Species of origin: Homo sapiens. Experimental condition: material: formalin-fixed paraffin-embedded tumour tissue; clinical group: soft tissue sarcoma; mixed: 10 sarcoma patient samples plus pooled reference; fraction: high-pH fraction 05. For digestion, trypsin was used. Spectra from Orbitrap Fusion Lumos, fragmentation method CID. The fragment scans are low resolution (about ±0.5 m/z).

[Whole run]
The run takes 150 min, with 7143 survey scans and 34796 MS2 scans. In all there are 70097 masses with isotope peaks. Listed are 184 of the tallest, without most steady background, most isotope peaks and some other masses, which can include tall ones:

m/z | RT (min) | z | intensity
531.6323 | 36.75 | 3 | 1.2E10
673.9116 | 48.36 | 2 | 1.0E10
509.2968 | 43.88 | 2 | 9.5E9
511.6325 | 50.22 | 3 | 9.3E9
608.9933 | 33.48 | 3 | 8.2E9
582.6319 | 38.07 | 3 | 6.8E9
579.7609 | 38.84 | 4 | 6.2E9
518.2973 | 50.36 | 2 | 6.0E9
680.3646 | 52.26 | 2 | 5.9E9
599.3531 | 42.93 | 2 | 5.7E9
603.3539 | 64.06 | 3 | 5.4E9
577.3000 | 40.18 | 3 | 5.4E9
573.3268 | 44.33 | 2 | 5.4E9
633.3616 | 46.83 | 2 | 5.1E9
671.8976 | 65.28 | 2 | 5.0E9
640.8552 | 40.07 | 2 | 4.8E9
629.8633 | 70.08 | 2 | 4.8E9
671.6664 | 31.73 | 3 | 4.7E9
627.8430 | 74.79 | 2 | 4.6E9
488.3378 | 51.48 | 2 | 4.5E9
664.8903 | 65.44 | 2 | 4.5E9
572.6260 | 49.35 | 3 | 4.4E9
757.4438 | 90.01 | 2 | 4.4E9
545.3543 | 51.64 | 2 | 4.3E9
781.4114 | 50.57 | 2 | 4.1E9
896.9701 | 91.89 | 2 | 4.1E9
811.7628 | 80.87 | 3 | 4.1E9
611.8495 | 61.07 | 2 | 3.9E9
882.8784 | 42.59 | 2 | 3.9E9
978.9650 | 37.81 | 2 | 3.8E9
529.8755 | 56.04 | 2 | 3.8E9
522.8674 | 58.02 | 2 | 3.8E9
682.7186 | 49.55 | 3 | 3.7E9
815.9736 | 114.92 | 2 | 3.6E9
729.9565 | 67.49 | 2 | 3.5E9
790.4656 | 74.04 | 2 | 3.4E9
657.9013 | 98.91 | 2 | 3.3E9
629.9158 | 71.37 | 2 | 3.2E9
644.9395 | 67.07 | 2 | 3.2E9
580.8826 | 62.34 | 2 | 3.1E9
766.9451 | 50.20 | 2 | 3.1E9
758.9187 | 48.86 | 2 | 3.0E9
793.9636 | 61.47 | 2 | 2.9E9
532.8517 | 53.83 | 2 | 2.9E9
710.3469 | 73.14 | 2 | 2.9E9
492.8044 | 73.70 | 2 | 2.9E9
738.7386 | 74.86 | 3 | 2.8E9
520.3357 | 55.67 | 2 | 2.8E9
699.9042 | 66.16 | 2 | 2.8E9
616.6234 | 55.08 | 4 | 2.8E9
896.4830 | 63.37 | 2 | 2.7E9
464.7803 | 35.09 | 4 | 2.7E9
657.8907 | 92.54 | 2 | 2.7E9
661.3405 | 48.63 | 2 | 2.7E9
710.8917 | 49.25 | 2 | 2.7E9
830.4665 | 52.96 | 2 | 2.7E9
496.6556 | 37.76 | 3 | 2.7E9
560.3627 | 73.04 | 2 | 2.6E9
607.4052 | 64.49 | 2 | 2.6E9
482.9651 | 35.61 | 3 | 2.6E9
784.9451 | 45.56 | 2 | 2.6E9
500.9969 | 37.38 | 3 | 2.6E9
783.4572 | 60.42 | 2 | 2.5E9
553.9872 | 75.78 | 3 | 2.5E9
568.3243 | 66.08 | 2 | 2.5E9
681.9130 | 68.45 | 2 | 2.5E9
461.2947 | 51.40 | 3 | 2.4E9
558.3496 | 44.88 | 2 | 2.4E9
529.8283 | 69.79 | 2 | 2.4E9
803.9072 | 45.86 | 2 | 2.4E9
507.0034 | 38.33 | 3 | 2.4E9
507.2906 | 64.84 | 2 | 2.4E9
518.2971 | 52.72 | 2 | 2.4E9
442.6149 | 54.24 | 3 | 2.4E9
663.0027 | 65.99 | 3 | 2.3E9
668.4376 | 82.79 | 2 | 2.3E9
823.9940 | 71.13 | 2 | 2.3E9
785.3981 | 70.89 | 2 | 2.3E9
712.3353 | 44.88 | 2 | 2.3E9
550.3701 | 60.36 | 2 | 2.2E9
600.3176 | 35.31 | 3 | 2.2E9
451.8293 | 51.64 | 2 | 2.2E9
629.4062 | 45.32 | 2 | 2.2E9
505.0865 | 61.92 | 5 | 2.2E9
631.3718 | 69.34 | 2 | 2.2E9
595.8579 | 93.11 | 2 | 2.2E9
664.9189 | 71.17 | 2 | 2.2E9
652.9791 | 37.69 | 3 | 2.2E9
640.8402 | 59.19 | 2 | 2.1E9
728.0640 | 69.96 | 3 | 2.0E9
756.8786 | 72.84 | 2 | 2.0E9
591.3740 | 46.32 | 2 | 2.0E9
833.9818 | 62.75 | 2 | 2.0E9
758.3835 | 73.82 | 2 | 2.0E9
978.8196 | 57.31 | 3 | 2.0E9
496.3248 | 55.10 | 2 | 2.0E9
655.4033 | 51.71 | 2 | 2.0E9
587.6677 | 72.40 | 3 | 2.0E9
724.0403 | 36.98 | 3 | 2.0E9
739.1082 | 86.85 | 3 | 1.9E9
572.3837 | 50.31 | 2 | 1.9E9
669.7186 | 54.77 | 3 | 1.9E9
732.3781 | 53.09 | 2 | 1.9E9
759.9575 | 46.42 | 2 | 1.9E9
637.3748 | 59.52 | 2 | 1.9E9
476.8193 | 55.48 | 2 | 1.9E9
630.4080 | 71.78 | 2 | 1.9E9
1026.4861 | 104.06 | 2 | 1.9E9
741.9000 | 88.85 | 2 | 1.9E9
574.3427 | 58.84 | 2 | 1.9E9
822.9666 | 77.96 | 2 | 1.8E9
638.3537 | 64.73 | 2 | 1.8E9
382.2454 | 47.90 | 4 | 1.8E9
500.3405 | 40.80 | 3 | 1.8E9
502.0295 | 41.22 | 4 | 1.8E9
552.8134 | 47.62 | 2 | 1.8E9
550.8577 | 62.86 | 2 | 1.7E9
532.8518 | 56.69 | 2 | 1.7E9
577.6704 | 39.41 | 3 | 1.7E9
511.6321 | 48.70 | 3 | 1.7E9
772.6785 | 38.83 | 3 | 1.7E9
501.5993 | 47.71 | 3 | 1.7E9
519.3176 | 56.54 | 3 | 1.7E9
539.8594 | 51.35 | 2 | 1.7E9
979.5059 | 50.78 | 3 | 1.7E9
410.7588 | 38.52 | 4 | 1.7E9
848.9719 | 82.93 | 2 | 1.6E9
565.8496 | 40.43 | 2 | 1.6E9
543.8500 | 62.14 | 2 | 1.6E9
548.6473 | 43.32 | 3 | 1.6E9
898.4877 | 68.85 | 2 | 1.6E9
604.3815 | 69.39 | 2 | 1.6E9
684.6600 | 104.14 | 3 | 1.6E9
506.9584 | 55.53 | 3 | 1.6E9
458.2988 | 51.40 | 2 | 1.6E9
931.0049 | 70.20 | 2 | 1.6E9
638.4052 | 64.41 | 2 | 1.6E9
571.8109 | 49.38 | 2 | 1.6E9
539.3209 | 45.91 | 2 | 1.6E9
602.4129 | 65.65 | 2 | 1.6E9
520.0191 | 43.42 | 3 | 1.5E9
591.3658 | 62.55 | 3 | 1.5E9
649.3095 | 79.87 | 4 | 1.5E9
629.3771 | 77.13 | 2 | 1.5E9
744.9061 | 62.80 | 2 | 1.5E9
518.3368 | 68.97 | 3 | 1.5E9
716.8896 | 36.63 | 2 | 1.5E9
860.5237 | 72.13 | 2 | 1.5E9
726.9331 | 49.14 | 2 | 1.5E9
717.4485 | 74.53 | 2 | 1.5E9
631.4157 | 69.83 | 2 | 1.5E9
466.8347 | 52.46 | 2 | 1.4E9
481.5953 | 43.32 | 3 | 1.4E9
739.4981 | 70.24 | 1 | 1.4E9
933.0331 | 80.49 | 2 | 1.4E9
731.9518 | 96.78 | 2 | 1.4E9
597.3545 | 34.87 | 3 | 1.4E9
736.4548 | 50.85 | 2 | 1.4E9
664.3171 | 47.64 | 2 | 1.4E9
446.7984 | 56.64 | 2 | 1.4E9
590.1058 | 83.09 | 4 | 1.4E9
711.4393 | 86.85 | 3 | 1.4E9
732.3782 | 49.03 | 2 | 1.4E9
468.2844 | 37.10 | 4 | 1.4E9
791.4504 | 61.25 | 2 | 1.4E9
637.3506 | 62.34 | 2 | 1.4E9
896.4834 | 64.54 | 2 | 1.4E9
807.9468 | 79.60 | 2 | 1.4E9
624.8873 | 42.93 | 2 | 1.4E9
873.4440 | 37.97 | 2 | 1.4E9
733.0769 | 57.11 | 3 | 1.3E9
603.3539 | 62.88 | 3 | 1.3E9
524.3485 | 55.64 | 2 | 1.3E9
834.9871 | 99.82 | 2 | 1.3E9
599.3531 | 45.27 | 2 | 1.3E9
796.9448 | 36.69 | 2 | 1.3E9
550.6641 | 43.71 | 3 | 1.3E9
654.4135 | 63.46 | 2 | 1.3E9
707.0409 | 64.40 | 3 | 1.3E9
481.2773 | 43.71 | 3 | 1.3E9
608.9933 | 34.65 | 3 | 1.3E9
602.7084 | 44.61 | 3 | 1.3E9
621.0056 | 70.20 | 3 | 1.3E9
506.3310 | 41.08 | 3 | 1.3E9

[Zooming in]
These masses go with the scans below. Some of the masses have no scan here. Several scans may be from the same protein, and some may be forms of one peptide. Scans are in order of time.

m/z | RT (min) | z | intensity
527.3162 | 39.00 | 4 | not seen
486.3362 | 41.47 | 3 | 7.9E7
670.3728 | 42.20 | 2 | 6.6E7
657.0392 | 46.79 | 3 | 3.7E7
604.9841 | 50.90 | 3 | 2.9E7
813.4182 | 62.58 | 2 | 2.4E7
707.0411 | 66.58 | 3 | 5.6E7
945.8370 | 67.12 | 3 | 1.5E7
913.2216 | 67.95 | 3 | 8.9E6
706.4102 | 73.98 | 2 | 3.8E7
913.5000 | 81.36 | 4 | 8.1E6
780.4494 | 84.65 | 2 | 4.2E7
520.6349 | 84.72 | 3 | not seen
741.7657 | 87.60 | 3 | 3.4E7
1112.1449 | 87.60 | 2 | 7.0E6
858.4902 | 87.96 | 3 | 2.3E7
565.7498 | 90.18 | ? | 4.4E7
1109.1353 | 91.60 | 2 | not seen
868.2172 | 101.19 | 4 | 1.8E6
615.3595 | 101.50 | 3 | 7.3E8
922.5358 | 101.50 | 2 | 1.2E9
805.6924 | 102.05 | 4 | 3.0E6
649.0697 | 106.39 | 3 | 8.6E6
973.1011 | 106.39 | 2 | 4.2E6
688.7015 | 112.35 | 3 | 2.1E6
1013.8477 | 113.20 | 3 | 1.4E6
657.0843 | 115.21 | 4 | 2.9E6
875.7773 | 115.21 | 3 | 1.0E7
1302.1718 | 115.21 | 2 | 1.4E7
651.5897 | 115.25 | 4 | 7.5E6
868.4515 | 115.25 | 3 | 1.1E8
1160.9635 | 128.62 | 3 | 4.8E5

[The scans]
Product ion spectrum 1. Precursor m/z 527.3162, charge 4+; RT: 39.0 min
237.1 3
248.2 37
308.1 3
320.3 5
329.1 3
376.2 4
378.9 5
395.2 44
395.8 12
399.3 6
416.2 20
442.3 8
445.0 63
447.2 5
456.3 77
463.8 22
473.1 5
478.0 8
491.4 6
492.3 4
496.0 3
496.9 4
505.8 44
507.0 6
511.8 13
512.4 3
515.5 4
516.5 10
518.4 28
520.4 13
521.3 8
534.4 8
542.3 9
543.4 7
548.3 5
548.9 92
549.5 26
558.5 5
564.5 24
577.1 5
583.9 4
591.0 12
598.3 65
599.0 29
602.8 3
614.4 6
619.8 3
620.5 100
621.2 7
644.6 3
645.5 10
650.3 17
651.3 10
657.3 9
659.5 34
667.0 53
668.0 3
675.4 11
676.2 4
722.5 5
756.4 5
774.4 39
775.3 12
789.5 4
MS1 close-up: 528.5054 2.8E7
Assigned peaks: 376.2 = y1, 445.0 = y9+++, 456.3 = b6++ or b2-NH3, 505.8 = b7++, 516.5 = y11+++, 542.3 = b3-H2O, 548.9 = y7++, 598.3 = y8++, 667.0 = y9++, 756.4 = b5-H2O, 774.4 = b5 or y11++
Best candidate: [TMT6plex]-SRSGR[Deamidated]HVVFYPTLK[TMT6plex] (confidence 30%)

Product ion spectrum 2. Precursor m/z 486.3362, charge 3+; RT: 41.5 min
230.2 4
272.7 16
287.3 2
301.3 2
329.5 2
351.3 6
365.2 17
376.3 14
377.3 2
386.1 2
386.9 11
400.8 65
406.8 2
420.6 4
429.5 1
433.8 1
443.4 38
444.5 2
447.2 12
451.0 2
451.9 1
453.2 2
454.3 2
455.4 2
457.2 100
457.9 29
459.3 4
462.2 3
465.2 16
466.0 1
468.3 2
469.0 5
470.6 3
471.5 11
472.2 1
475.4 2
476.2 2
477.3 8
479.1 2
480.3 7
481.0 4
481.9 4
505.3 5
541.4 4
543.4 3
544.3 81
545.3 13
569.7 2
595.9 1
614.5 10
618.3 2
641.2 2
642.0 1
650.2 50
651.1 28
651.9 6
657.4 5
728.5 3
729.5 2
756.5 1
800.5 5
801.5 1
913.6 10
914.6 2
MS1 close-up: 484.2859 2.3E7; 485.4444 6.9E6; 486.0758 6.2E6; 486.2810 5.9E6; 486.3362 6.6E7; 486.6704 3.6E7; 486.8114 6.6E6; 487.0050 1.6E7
Assigned peaks: 272.7 = y3++, 376.3 = y1, 377.3 = y1 isotope, 447.2 = y2, 457.2 = b4++, 541.4 = b6++, 544.3 = y3, 545.3 = y3 isotope, 913.6 = b4, 914.6 = b4 isotope
Best candidate: [TMT6plex]-K[TMT6plex]LVNPAK[TMT6plex] (confidence 90%)

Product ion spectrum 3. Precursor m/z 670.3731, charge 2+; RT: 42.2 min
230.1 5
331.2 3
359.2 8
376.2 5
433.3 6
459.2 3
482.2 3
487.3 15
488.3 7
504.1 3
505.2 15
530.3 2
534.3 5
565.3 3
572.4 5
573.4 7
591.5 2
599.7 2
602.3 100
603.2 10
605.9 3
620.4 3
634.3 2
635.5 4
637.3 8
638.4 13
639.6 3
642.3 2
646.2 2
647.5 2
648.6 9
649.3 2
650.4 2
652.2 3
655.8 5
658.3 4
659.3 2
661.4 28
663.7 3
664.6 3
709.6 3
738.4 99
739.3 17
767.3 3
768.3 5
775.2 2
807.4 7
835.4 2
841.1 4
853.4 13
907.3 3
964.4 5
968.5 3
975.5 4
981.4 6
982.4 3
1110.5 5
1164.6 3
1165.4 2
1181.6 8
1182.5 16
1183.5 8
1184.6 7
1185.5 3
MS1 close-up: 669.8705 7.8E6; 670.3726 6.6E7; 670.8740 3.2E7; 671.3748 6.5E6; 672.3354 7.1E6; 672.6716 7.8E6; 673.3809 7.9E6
Assigned peaks: 331.2 = a1, 359.2 = b1, 376.2 = y1, 433.3 = y2, 459.2 = a2, 487.3 = b2, 488.3 = b2 isotope, 534.3 = y3, 602.3 = b3, 603.2 = b3 isotope, 642.3 = b4-NH3, 661.4 = prec-H2O++, 738.4 = y5, 739.3 = y5 isotope, 835.4 = y6-H2O, 853.4 = y6, 964.4 = b7, 981.4 = y7, 982.4 = y7 isotope
Best candidate: [TMT6plex]-EQDGFTGK[TMT6plex] (confidence 99%)

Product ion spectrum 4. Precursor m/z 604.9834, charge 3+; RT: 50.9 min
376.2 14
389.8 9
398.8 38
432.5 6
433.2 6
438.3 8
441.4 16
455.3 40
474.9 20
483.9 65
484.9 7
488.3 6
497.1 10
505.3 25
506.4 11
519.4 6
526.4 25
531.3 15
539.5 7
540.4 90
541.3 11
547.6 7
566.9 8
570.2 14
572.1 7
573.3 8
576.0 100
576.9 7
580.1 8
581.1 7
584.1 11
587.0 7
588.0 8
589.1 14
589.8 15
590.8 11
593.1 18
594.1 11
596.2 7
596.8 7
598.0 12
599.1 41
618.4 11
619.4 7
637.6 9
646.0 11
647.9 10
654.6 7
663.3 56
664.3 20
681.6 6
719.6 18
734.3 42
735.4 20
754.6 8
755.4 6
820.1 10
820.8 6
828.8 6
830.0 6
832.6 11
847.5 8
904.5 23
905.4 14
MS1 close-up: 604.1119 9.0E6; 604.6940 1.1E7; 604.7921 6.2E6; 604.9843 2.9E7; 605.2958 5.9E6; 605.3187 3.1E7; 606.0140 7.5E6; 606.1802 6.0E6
Assigned peaks: 398.8 = b5++, 438.3 = b2, 455.3 = b6++, 483.9 = b7++, 519.4 = y4, 540.4 = b8++, 576.0 = b9++, 599.1 = prec-H2O+++, 647.9 = b11++, 663.3 = y6, 664.3 = y6 isotope, 734.3 = y7, 735.4 = y7 isotope, 820.1 = b14++, 847.5 = y8, 904.5 = y9, 905.4 = y9 isotope
Best candidate: [TMT6plex]-AHN[Deamidated]QDLGLAGSC[Carbamidomethyl]LAR (confidence 70%) or [TMT6plex]-AHNQ[Deamidated]DLGLAGSC[Carbamidomethyl]LAR (confidence 30%)

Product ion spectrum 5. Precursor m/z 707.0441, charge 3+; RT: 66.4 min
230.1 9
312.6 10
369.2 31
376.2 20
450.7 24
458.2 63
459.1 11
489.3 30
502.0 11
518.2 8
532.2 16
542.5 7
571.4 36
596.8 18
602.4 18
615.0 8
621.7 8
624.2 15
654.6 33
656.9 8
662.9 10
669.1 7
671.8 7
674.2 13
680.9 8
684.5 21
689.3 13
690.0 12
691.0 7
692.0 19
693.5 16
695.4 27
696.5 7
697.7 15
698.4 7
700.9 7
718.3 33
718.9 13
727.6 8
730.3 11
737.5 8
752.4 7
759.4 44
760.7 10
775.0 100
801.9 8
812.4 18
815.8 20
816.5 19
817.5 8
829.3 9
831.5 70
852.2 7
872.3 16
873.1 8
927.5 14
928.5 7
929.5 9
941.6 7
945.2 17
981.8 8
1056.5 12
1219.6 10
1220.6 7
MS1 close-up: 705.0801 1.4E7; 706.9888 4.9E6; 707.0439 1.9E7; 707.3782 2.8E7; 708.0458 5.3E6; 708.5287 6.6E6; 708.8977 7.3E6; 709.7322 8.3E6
Assigned peaks: 312.6 = b3++, 369.2 = b4++, 450.7 = b5++, 458.2 = y4, 459.1 = y4 isotope, 532.2 = b6++, 571.4 = y5, 596.8 = b7++, 624.2 = b3, 654.6 = b8++, 684.5 = y6, 692.0 = y11++, 718.3 = b9++, 737.5 = b4, 775.0 = b10++, 812.4 = y7, 831.5 = b11++, 927.5 = y8, 928.5 = y8 isotope, 929.5 = b13++, 1056.5 = y9, 1219.6 = y10, 1220.6 = y10 isotope
Best candidate: [TMT6plex]-EQHLYYQ[Deamidated]DQLLPVSR (confidence 99%)

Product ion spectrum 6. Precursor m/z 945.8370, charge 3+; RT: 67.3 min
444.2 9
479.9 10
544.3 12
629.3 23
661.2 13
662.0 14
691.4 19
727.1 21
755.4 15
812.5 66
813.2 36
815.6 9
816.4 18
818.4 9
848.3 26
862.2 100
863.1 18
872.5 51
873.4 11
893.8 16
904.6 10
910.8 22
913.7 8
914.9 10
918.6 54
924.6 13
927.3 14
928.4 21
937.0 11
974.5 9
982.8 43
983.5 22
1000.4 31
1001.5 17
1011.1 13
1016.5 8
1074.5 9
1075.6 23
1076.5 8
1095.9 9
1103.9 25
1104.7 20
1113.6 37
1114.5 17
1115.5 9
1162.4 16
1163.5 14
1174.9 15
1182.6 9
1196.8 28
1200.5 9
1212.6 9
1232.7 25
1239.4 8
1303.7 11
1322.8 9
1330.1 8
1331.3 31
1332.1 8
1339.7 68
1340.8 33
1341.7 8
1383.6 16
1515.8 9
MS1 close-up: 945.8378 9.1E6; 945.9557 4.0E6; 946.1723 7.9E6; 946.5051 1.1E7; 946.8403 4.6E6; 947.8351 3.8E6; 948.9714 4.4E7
Assigned peaks: 444.2 = y4, 479.9 = b4++, 544.3 = b5++, 629.3 = y6, 727.1 = b8++, 755.4 = b9++, 812.5 = b10++, 815.6 = y8, 862.2 = b11++, 872.5 = y9, 873.4 = y9 isotope, 918.6 = b12++, 982.8 = b13++, 983.5 = y10-NH3, 1000.4 = y10, 1001.5 = y10 isotope, 1011.1 = b14++, 1103.9 = b16++, 1113.6 = y11, 1114.5 = y11 isotope, 1196.8 = b18++, 1212.6 = y12, 1239.4 = y21++, 1303.7 = b7-H2O, 1331.3 = b21++, 1383.6 = y14
Best candidate: [TMT6plex]-EE[Methyl]VK[TMT6plex]EAYMGNVLQGGEGQAPTR (confidence 45%) or [TMT6plex]-E[Methyl]EVK[TMT6plex]EAYMGNVLQGGEGQAPTR (confidence 30%) or [TMT6plex]-EEVK[TMT6plex]E[Methyl]AYMGNVLQGGEGQAPTR (confidence 15%)

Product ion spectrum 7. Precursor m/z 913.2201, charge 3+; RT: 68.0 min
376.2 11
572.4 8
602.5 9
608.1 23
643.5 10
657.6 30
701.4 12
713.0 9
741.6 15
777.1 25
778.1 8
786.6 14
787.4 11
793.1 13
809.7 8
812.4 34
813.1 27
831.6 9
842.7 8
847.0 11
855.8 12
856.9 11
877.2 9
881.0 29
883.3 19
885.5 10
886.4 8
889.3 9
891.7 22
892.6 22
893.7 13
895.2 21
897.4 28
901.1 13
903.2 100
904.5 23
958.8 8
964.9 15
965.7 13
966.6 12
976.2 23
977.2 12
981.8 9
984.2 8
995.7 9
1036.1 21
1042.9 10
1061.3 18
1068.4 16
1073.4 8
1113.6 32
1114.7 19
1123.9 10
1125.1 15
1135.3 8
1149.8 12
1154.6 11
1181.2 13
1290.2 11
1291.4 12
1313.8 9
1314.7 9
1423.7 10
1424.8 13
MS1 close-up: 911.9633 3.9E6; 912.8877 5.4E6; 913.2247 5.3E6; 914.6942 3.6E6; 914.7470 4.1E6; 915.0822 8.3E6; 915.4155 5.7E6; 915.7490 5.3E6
Assigned peaks: 376.2 = y1, 572.4 = b6++, 602.5 = y3, 608.1 = b7++, 657.6 = b8++, 741.6 = b10++, 777.1 = b11++, 786.6 = y5, 812.4 = b12++, 976.2 = b15++, 1068.4 = b17++, 1113.6 = y8, 1114.7 = y8 isotope, 1125.1 = b18++, 1181.2 = b19++, 1313.8 = b8, 1314.7 = b8 isotope, 1423.7 = y12
Best candidate: [TMT6plex]-K[TMT6plex]REEAAAVPAAAPDDLALLK[TMT6plex] at M+1 (confidence 99%)

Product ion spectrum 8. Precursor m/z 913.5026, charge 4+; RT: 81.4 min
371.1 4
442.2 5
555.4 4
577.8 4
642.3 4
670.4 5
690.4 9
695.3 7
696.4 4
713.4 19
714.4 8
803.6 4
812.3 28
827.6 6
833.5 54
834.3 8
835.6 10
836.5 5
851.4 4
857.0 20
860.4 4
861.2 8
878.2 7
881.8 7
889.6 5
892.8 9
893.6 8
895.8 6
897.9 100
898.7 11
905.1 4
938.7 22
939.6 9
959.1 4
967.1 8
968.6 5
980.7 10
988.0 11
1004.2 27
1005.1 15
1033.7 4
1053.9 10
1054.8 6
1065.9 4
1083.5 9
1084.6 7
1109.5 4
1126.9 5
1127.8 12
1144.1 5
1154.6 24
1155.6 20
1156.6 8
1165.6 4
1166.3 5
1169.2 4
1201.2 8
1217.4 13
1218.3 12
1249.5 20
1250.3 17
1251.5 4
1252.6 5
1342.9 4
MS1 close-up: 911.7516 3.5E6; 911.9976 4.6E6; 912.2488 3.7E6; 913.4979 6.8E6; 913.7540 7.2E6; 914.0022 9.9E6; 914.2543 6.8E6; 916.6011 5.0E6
Assigned peaks: no assignments
Best candidate: no reliable match

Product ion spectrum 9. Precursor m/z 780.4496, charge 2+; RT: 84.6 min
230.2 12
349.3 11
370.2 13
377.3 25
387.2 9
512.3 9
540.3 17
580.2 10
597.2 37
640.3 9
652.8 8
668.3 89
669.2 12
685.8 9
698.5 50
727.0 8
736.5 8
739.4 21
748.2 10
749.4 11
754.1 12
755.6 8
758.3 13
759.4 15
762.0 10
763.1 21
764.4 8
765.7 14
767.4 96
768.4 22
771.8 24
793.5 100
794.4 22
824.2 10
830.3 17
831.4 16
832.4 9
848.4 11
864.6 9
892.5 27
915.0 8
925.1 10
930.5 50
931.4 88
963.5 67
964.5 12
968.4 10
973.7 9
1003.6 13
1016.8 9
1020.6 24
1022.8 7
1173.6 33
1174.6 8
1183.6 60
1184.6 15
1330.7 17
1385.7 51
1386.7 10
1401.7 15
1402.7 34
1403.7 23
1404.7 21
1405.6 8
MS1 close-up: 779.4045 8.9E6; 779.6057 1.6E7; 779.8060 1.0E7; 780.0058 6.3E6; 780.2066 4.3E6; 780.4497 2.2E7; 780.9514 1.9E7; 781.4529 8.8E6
Assigned peaks: 349.3 = a1, 370.2 = y3-NH3, 377.3 = b1, 387.2 = y3, 512.3 = a2, 540.3 = b2, 580.2 = y5-NH3, 597.2 = y5, 640.3 = a3, 668.3 = b3, 669.2 = b3 isotope, 739.4 = a4, 749.4 = b4-H2O, 767.4 = b4, 768.4 = b4 isotope, 793.5 = y7, 794.4 = y7 isotope, 864.6 = b5, 892.5 = y8, 963.5 = b6, 964.5 = b6 isotope, 1020.6 = y9, 1173.6 = b8, 1174.6 = b8 isotope, 1183.6 = y10, 1184.6 = y10 isotope, 1385.7 = b10, 1386.7 = b10 isotope
Best candidate: [TMT6plex]-FYQVPVPLPDR (confidence 99%)

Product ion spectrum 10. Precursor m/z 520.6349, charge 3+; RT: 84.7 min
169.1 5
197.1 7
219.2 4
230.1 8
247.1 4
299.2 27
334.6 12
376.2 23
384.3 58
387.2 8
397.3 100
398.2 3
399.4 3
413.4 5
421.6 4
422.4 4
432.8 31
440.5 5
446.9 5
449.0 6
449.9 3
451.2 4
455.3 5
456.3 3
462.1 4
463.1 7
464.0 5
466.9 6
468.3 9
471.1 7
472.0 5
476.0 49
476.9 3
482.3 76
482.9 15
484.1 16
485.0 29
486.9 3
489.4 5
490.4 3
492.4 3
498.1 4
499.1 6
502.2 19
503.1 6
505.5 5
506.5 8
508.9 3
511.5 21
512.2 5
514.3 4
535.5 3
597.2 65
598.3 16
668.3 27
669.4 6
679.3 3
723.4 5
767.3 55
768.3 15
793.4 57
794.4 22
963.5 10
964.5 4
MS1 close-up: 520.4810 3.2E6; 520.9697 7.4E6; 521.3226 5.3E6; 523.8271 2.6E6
Same neutral mass as scan 9, in a different charge state and at about the same time. Recurring here: that scan's b3, b4, b6, y3, y5 and y7.
Assigned peaks: 299.2 = y5++, 334.6 = b3++, 384.3 = b4++, 387.2 = y3, 397.3 = y7++, 432.8 = b5++, 446.9 = y8++, 482.3 = b6++, 502.2 = y9-NH3++ or y9-H2O++, 512.2 = a2, 597.2 = y5, 598.3 = y5 isotope, 668.3 = b3, 669.4 = b3 isotope, 679.3 = y6-NH3, 767.3 = b4, 768.3 = b4 isotope, 793.4 = y7, 794.4 = y7 isotope, 963.5 = b6, 964.5 = b6 isotope
Best candidate: [TMT6plex]-FYQVPVPLPDR (confidence 90%)

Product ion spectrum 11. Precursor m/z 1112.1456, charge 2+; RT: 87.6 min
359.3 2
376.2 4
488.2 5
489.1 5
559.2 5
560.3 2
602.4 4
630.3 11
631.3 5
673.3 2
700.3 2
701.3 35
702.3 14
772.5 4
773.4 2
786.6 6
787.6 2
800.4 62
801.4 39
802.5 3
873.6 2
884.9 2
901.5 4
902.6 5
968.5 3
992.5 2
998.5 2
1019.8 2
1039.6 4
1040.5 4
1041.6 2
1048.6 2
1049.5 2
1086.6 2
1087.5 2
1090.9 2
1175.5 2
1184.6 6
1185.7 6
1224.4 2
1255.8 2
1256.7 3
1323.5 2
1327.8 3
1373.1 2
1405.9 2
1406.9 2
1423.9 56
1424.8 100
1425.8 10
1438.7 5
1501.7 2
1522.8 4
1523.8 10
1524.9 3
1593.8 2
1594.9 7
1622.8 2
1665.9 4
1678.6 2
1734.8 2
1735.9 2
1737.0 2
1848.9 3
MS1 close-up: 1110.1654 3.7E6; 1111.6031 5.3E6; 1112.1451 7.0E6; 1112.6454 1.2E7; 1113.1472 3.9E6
Assigned peaks: 376.2 = y1, 488.2 = b2, 559.2 = b3, 560.3 = b3 isotope, 602.4 = y3, 630.3 = b4, 631.3 = b4 isotope, 701.3 = b5, 702.3 = b5 isotope, 772.5 = a6, 786.6 = y5, 787.6 = y5 isotope, 800.4 = b6, 801.4 = b6 isotope, 901.5 = y6, 968.5 = b8, 1039.6 = b9, 1184.6 = y9, 1255.8 = y10, 1423.9 = y12, 1522.8 = y13, 1734.8 = b16
Best candidate: [TMT6plex]-EEAAAVPAAAPDDLALLK[TMT6plex] (confidence 99%)

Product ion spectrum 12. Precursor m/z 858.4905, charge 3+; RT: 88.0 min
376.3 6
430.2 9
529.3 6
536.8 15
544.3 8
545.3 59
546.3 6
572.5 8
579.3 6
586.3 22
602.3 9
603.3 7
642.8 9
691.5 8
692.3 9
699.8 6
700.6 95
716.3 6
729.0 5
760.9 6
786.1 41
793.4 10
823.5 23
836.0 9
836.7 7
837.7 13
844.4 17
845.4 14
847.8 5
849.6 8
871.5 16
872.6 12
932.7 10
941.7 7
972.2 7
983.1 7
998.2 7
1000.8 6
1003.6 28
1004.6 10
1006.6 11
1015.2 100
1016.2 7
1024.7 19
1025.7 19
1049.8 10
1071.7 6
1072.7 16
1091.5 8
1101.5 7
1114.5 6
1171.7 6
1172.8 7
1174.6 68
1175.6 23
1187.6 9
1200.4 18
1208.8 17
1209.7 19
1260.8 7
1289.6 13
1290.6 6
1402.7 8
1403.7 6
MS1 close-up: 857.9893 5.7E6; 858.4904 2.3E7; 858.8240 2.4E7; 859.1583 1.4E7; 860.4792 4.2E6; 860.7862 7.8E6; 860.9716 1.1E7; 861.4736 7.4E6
Assigned peaks: 430.2 = b2, 536.8 = b6++, 545.3 = b3, 546.3 = b3 isotope, 579.3 = y4, 586.3 = b7++, 602.3 = b4, 642.8 = b8++, 691.5 = b9-H2O++, 692.3 = y5, 700.6 = b9++, 729.0 = b10++, 786.1 = b11++, 793.4 = y6, 932.7 = b14-H2O++, 998.2 = b15++, 1003.6 = y8, 1004.6 = y8 isotope, 1006.6 = y16-NH3++ or y16-H2O++, 1015.2 = y16++, 1071.7 = b16++, 1072.7 = b6, 1171.7 = b7, 1174.6 = y10, 1175.6 = y10 isotope, 1200.4 = b18++, 1289.6 = y11, 1290.6 = y11 isotope, 1402.7 = y12, 1403.7 = y12 isotope
Best candidate: [TMT6plex]-AEN[Deamidated]GK[TMT6plex]LVIN[Deamidated]GNPITIFQER (confidence 95%)

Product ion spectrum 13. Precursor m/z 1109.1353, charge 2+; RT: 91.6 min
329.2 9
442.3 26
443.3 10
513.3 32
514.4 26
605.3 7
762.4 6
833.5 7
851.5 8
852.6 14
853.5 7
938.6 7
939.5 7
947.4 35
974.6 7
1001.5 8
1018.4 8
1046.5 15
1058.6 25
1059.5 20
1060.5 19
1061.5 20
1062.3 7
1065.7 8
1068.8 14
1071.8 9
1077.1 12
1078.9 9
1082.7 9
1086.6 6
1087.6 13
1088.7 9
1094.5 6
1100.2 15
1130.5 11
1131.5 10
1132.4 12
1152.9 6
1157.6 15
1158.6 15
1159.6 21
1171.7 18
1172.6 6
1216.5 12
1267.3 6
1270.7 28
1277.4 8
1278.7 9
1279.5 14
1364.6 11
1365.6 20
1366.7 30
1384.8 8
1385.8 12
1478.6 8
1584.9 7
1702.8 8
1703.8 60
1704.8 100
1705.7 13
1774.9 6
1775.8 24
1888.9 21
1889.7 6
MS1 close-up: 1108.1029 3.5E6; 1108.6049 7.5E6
Assigned peaks: 762.4 = b5, 833.5 = b6, 947.4 = b7, 1001.5 = y6, 1018.4 = a8, 1046.5 = b8, 1058.6 = y7, 1059.5 = y7 isotope, 1100.2 = prec-H2O++, 1159.6 = b9, 1171.7 = y8, 1172.6 = y8 isotope, 1216.5 = b10, 1270.7 = y9, 1384.8 = y10, 1584.9 = y12
Best candidate: [TMT6plex]-QFGAQ[Deamidated]ANVIGPWIQTK[TMT6plex] (confidence 60%) or [TMT6plex]-Q[Deamidated]FGAQANVIGPWIQTK[TMT6plex] (confidence 30%)

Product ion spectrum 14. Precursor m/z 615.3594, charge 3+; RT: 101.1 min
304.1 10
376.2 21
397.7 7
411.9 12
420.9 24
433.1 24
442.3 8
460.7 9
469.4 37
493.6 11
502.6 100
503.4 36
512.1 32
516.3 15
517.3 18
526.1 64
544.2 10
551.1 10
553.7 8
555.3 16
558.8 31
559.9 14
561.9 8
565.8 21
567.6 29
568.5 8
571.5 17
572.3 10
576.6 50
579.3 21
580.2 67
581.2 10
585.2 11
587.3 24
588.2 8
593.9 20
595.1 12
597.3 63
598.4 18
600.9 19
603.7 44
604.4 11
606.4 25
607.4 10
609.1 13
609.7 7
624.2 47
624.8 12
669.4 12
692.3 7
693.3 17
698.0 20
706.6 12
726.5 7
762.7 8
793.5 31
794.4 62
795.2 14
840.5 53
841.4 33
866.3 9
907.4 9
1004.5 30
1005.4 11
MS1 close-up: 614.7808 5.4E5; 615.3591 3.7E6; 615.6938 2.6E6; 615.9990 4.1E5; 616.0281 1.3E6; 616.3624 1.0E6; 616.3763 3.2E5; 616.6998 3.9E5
Assigned peaks: 304.1 = y2, 397.7 = y6++, 433.1 = y3, 442.3 = b2, 469.4 = b7++, 502.6 = y8++, 526.1 = b8++, 555.3 = b3, 576.6 = b9++, 580.2 = y4, 581.2 = y4 isotope, 669.4 = b4, 693.3 = y5, 706.6 = b11++, 726.5 = b5, 794.4 = y6, 795.2 = y6 isotope, 840.5 = b6, 841.4 = b6 isotope, 907.4 = y7, 1004.5 = y8, 1005.4 = y8 isotope
Best candidate: [TMT6plex]-LVINGNPITIFQ[Deamidated]ER (confidence 98%)

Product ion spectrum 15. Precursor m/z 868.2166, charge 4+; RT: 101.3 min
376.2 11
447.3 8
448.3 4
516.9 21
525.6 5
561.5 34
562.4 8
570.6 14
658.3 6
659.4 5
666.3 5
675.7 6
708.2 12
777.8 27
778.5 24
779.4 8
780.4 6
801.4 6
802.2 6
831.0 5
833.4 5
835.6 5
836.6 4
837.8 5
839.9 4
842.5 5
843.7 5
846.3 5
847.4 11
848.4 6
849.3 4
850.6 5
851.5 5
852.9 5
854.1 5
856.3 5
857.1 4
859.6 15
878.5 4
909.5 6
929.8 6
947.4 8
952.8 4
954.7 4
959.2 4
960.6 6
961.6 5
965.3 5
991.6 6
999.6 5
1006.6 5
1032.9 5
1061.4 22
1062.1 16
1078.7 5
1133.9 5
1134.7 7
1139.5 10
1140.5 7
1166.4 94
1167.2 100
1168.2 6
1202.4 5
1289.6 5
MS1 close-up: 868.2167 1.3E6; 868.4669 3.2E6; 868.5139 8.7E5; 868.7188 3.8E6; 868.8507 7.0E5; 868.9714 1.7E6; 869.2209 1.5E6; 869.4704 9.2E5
Assigned peaks: 570.6 = b8++, 666.3 = b3, 777.8 = y18+++, 1061.4 = y16++ or b17++, 1139.5 = b8, 1140.5 = b8 isotope, 1166.4 = y18++
Best candidate: [TMT6plex]-SYWLSTTAPLPMM[Oxidation]PVAEDEIK[TMT6plex]PYISR (confidence 50%) or [TMT6plex]-SYWLSTTAPLPM[Oxidation]MPVAEDEIK[TMT6plex]PYISR (confidence 35%)

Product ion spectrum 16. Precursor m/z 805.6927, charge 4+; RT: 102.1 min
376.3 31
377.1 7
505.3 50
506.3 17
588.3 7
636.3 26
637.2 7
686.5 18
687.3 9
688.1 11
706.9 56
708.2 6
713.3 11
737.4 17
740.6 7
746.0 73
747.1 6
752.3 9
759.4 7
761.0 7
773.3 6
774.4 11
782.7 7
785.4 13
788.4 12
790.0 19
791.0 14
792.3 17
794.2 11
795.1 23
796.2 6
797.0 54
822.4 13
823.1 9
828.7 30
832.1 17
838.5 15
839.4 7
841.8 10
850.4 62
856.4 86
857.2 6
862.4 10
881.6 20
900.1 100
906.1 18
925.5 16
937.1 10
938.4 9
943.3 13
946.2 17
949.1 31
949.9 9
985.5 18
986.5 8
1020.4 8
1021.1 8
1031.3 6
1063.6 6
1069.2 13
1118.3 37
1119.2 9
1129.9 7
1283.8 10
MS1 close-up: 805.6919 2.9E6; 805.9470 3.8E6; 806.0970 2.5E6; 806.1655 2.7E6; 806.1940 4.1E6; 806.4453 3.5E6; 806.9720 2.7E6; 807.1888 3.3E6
Assigned peaks: no assignments
Best candidate: not identified

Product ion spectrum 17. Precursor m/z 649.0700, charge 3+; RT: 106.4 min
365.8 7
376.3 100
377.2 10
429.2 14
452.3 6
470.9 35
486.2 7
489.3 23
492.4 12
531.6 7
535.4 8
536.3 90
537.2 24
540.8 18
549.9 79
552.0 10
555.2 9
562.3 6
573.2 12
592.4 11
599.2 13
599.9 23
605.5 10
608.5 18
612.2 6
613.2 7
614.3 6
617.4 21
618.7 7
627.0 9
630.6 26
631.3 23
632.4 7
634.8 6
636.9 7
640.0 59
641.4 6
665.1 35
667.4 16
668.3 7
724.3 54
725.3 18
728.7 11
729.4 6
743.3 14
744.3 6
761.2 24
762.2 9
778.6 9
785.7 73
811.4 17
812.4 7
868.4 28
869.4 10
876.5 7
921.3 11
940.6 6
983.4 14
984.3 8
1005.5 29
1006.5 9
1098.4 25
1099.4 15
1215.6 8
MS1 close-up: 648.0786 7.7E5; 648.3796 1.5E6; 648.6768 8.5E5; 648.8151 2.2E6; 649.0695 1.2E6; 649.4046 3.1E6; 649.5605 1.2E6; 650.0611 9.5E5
Assigned peaks: 365.8 = y4++, 376.3 = y1, 377.2 = y1 isotope, 470.9 = y6++, 489.3 = y2, 535.4 = y7++, 552.0 = b8++, 608.5 = b9++, 617.4 = y3, 665.1 = b10++, 785.7 = b12++, 876.5 = b6, 940.6 = y6, 1005.5 = b7, 1006.5 = b7 isotope, 1215.6 = b9
Best candidate: [TMT6plex]-GLTEFVEPIIQIK[TMT6plex] (confidence 99%)

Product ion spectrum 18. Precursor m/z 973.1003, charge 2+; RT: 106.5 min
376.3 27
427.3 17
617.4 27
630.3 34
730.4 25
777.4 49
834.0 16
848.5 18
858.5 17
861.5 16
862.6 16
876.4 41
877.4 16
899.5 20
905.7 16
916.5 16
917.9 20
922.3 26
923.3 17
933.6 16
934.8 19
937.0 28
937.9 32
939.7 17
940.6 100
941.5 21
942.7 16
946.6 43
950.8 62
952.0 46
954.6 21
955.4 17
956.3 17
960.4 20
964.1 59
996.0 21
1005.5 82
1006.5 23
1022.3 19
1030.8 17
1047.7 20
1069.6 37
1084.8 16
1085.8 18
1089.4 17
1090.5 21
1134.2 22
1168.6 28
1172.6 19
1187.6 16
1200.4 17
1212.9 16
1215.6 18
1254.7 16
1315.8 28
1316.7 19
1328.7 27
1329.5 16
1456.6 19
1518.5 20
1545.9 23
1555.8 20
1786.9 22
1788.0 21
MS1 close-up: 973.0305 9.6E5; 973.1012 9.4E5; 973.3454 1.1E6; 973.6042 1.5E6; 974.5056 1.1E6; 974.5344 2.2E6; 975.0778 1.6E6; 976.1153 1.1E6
The same neutral mass as scan 17, at another charge and at about the same time. The peaks in common include that scan's b6, b7, b9, y1, y3 and y6.
Assigned peaks: 376.3 = y1, 617.4 = y3, 630.3 = b4, 730.4 = y4, 777.4 = b5, 876.4 = b6, 877.4 = b6 isotope, 940.6 = y6, 941.5 = y6 isotope, 964.1 = prec-H2O++, 1005.5 = b7, 1006.5 = b7 isotope, 1069.6 = y7, 1168.6 = y8, 1215.6 = b9, 1315.8 = y9, 1316.7 = y9 isotope, 1328.7 = b10, 1329.5 = b10 isotope, 1456.6 = b11, 1545.9 = y11
Best candidate: [TMT6plex]-GLTEFVEPIIQIK[TMT6plex] (confidence 99%)

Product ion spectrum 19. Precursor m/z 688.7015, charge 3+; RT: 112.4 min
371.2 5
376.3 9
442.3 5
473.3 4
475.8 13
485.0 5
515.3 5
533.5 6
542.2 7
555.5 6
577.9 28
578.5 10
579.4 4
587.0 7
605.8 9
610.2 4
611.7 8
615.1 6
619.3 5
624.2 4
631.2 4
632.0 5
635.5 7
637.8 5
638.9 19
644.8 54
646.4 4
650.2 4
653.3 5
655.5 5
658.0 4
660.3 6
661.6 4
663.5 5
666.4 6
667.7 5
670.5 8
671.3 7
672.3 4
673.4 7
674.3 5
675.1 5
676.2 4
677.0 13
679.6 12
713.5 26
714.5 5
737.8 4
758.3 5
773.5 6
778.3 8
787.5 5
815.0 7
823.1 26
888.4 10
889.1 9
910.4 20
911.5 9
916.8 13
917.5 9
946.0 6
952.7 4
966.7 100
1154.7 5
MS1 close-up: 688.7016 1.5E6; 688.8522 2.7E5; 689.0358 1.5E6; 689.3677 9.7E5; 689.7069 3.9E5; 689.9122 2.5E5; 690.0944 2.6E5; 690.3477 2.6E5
Assigned peaks: 442.3 = b2, 555.5 = b3, 577.9 = b10++, 666.4 = y6, 713.5 = b5, 714.5 = b5 isotope, 823.1 = b14++, 888.4 = b15++, 910.4 = y8, 911.5 = y8 isotope, 916.8 = b16++, 966.7 = b17++, 1154.7 = b10
Best candidate: [TMT6plex]-VIISAPSADAPM[Oxidation]FVMGVN (confidence 65%) or [TMT6plex]-VIISAPSADAP[Oxidation]MFVMGVN (confidence 25%)

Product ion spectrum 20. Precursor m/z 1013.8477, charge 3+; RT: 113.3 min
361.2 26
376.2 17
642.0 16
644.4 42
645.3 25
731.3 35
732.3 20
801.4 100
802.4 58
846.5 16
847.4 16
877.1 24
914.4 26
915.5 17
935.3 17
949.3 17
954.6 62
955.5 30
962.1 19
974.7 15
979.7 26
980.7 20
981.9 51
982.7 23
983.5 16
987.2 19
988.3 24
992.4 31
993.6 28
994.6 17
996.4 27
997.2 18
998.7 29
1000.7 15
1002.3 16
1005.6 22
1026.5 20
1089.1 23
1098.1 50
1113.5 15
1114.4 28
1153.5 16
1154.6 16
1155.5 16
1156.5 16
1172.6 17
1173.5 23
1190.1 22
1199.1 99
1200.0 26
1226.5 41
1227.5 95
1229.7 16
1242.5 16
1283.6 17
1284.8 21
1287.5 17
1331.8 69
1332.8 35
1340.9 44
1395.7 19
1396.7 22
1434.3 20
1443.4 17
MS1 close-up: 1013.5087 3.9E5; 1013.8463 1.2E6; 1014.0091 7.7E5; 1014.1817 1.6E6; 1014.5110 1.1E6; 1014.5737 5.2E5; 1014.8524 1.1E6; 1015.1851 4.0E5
Assigned peaks: 361.2 = y3, 644.4 = y6, 731.3 = y7, 732.3 = y7 isotope, 846.5 = y8, 877.1 = b14++, 1026.5 = b8, 1154.6 = b9, 1155.5 = y10-NH3 or b18++, 1172.6 = y10, 1227.5 = y22++, 1283.6 = b10, 1287.5 = y11, 1396.7 = b11
Best candidate: [TMT6plex]-VEQ[Deamidated]IAAIAQELNELDYYDSPSVN[Deamidated]AR (confidence 35%) or [TMT6plex]-VEQIAAIAQ[Deamidated]ELNELDYYDSPSVN[Deamidated]AR (confidence 25%) or [TMT6plex]-VEQIAAIAQELN[Deamidated]ELDYYDSPSVN[Deamidated]AR (confidence 15%)

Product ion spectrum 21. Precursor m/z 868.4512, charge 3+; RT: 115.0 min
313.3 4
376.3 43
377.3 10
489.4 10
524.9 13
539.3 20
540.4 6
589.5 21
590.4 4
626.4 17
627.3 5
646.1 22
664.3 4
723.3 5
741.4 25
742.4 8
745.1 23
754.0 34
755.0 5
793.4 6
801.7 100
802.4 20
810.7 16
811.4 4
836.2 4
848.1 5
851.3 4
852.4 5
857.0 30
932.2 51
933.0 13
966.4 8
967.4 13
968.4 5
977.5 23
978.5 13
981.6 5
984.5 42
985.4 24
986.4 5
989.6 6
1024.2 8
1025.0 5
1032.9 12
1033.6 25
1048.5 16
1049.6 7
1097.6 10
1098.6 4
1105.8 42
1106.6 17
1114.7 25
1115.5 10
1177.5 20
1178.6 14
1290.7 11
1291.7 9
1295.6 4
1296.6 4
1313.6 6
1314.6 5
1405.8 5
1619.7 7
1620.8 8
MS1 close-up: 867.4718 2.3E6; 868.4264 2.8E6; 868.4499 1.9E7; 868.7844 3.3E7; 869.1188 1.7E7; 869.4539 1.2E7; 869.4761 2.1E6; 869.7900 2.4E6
Assigned peaks: 376.3 = y1, 377.3 = y1 isotope, 489.4 = b7++, 524.9 = b8++, 539.3 = y2, 540.4 = y2 isotope, 589.5 = b9++, 626.4 = y3, 627.3 = y3 isotope, 646.1 = b10++, 664.3 = b4, 723.3 = y4-H2O, 741.4 = y4, 742.4 = y4 isotope, 745.1 = b12-H2O++, 754.0 = b12++, 793.4 = b5, 801.7 = b13-H2O++, 810.7 = b13++, 852.4 = y5-H2O, 932.2 = b15++, 966.4 = y6-H2O, 967.4 = y6-NH3, 968.4 = y6-NH3 isotope, 977.5 = b7, 978.5 = b7 isotope, 984.5 = y6, 985.4 = y6 isotope, 989.6 = b16++, 1024.2 = b17-H2O++, 1032.9 = b17++, 1048.5 = b8, 1049.6 = b8 isotope, 1097.6 = y7, 1098.6 = y7 isotope, 1105.8 = b18-H2O++, 1114.7 = b18++, 1177.5 = b9, 1178.6 = b9 isotope, 1290.7 = b10, 1291.7 = b10 isotope, 1295.6 = y9-H2O, 1313.6 = y9, 1314.6 = y9 isotope, 1405.8 = b11, 1619.7 = b13, 1620.8 = b13 isotope
Best candidate: [TMT6plex]-TAFDEAIAELDTLNEDSYK[TMT6plex] (confidence 99%)

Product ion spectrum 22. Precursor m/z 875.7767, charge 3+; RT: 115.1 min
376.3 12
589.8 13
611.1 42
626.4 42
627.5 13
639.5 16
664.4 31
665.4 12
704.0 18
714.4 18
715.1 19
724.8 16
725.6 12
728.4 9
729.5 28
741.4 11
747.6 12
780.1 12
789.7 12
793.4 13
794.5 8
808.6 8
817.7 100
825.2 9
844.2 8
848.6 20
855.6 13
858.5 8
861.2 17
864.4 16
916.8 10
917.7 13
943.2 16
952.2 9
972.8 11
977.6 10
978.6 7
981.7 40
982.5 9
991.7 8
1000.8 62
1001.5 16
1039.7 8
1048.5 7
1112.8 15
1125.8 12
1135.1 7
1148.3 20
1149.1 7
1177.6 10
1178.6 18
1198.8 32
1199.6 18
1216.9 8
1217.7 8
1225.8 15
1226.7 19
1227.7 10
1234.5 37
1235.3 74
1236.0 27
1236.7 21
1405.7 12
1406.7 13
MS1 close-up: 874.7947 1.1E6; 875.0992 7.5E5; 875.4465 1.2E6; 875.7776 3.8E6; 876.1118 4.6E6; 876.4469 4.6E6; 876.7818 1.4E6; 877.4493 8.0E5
Against scan 21, the neutral mass is about 21.98 Da heavier. Recurring here: that scan's b4, b5, b7, b8, b9, y1, y3 and y4. Shifted by that mass, divided by the ion's charge: that scan's b15++ to 943.2, b16++ to 1000.8, b18++ to 1125.8.
Assigned peaks: 376.3 = y1, 626.4 = y3, 627.5 = y3 isotope, 664.4 = b4, 665.4 = b4 isotope, 714.4 = b11++, 724.8 = y10++, 741.4 = y4, 789.7 = y11++, 793.4 = b5, 794.5 = b5 isotope, 825.2 = y12++, 864.4 = b6, 943.2 = b15++, 977.6 = b7, 978.6 = b7 isotope, 981.7 = y15++, 991.7 = b16-H2O++, 1000.8 = b16++, 1048.5 = b8, 1112.8 = y17++, 1125.8 = b18++, 1148.3 = y18++, 1177.6 = b9, 1198.8 = y8, 1199.6 = y8 isotope
Best candidate: [TMT6plex]-TAFDEAIAELDTLNEDSYK[TMT6plex], carrying a sodium ion in place of a proton (+21.982 Da) at an undetermined site (confidence 90%)

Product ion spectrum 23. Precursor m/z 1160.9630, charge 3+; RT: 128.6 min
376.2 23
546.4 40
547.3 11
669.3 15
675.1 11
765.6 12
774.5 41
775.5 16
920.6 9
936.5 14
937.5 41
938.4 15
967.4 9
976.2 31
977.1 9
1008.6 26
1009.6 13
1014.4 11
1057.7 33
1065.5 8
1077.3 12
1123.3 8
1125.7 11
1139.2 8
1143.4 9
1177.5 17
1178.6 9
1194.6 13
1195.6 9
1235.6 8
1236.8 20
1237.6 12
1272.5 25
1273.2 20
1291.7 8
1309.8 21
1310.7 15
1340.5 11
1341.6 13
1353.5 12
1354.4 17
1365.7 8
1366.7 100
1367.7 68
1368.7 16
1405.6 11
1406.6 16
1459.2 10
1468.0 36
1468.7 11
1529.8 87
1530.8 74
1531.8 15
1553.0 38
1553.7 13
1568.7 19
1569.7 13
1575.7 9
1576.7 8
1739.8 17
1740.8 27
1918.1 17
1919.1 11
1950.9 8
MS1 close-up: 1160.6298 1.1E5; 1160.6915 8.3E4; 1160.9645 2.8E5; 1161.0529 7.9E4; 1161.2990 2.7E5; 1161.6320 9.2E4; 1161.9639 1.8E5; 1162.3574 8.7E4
Assigned peaks: 376.2 = y1, 546.4 = y3, 547.3 = y3 isotope, 669.3 = b3, 765.6 = b11++, 774.5 = y5, 775.5 = y5 isotope, 920.6 = y6-NH3, 936.5 = b6, 937.5 = y6, 938.4 = y6 isotope, 976.2 = y16++, 1008.6 = y7, 1009.6 = y7 isotope, 1057.7 = y17++, 1065.5 = b7, 1077.3 = b18-H2O++, 1194.6 = y8, 1195.6 = y8 isotope, 1235.6 = b9-H2O, 1236.8 = b20++, 1272.5 = b21++ or y21++, 1291.7 = y9-H2O, 1309.8 = y9, 1310.7 = y9 isotope, 1353.5 = b22++, 1366.7 = b10, 1367.7 = b10 isotope, 1406.6 = y24++, 1468.0 = b24++, 1529.8 = b11, 1530.8 = b11 isotope, 1553.0 = b26++, 1739.8 = b13, 1740.8 = y14, 1950.9 = y16
Best candidate: [TMT6plex]-YIYGPIESTIYPISGSSLDWAYDLGIK[TMT6plex] at M+1 (confidence 99%)

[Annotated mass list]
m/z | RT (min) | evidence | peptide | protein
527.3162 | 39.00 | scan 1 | [TMT6plex]-SRSGR[Deamidated]HVVFYPTLK[TMT6plex] (only a guess) | CHID1, if the peptide is right
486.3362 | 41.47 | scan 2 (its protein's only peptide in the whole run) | [TMT6plex]-K[TMT6plex]LVNPAK[TMT6plex] | MPND (rests on one peptide)
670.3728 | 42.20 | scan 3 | [TMT6plex]-EQDGFTGK[TMT6plex] | NES
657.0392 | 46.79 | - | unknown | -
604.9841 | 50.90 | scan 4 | [TMT6plex]-AHN[Deamidated]QDLGLAGSC[Carbamidomethyl]LAR (site uncertain) | COL4A2
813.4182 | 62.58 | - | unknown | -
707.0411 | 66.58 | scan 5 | [TMT6plex]-EQHLYYQ[Deamidated]DQLLPVSR | TPSB2 (or a close relative)
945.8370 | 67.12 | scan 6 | [TMT6plex]-EE[Methyl]VK[TMT6plex]EAYMGNVLQGGEGQAPTR (site uncertain) | ACAT1
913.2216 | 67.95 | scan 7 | [TMT6plex]-K[TMT6plex]REEAAAVPAAAPDDLALLK[TMT6plex] at M+1 | MTDH
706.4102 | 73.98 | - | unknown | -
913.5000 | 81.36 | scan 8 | unknown | -
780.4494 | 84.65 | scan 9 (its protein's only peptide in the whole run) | [TMT6plex]-FYQVPVPLPDR | MRPS7 (rests on one peptide)
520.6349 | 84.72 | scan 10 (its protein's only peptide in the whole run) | [TMT6plex]-FYQVPVPLPDR | MRPS7 (rests on one peptide)
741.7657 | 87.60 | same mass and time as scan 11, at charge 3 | [TMT6plex]-EEAAAVPAAAPDDLALLK[TMT6plex] | MTDH
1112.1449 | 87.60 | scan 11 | [TMT6plex]-EEAAAVPAAAPDDLALLK[TMT6plex] | MTDH
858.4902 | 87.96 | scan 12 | [TMT6plex]-AEN[Deamidated]GK[TMT6plex]LVIN[Deamidated]GNPITIFQER | GAPDH
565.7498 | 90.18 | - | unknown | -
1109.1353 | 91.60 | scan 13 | [TMT6plex]-QFGAQ[Deamidated]ANVIGPWIQTK[TMT6plex] (site uncertain) | ACTN1
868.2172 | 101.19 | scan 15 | [TMT6plex]-SYWLSTTAPLPMM[Oxidation]PVAEDEIK[TMT6plex]PYISR (site uncertain) | COL4A2
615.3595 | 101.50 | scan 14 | [TMT6plex]-LVINGNPITIFQ[Deamidated]ER | GAPDH
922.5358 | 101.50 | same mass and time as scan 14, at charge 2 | [TMT6plex]-LVINGNPITIFQ[Deamidated]ER | GAPDH
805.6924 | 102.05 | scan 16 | unknown | -
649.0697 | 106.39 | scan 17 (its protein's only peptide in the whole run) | [TMT6plex]-GLTEFVEPIIQIK[TMT6plex] | MMRN1 (rests on one peptide)
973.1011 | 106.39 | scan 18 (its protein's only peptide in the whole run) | [TMT6plex]-GLTEFVEPIIQIK[TMT6plex] | MMRN1 (rests on one peptide)
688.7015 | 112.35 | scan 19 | [TMT6plex]-VIISAPSADAPM[Oxidation]FVMGVN (site uncertain) | GAPDH
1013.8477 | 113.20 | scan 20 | [TMT6plex]-VEQ[Deamidated]IAAIAQELNELDYYDSPSVN[Deamidated]AR (only a guess) | ACTN1, if the peptide is right
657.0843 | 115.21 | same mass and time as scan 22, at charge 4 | [TMT6plex]-TAFDEAIAELDTLNEDSYK[TMT6plex] with a sodium ion in place of a proton (+21.982 Da); the site is not settled | YWHAQ
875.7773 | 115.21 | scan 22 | [TMT6plex]-TAFDEAIAELDTLNEDSYK[TMT6plex] + a sodium ion in place of a proton (+21.982 Da) (site open) | YWHAQ
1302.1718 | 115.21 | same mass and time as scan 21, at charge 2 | [TMT6plex]-TAFDEAIAELDTLNEDSYK[TMT6plex] | YWHAQ
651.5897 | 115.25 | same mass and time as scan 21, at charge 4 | [TMT6plex]-TAFDEAIAELDTLNEDSYK[TMT6plex] | YWHAQ
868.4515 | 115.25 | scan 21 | [TMT6plex]-TAFDEAIAELDTLNEDSYK[TMT6plex] | YWHAQ
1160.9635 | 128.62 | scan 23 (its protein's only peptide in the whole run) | [TMT6plex]-YIYGPIESTIYPISGSSLDWAYDLGIK[TMT6plex] at M+1 | CPA3 (rests on one peptide)

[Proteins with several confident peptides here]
- Scans 4 and 15: 2 peptides of Collagen alpha-2(IV) chain (COL4A2, P08572). These scans cover residues 1526-1540 and 1564-1589 of its 1712 residues.
- Scans 7 and 11: 2 peptides of Protein LYRIC (MTDH, Q86UE4). These scans cover residues 88-107 of its 582 residues.
- Scans 12, 14 and 19: 3 peptides of Glyceraldehyde-3-phosphate dehydrogenase (GAPDH, P04406). These scans cover residues 62-80 and 119-136 of its 335 residues.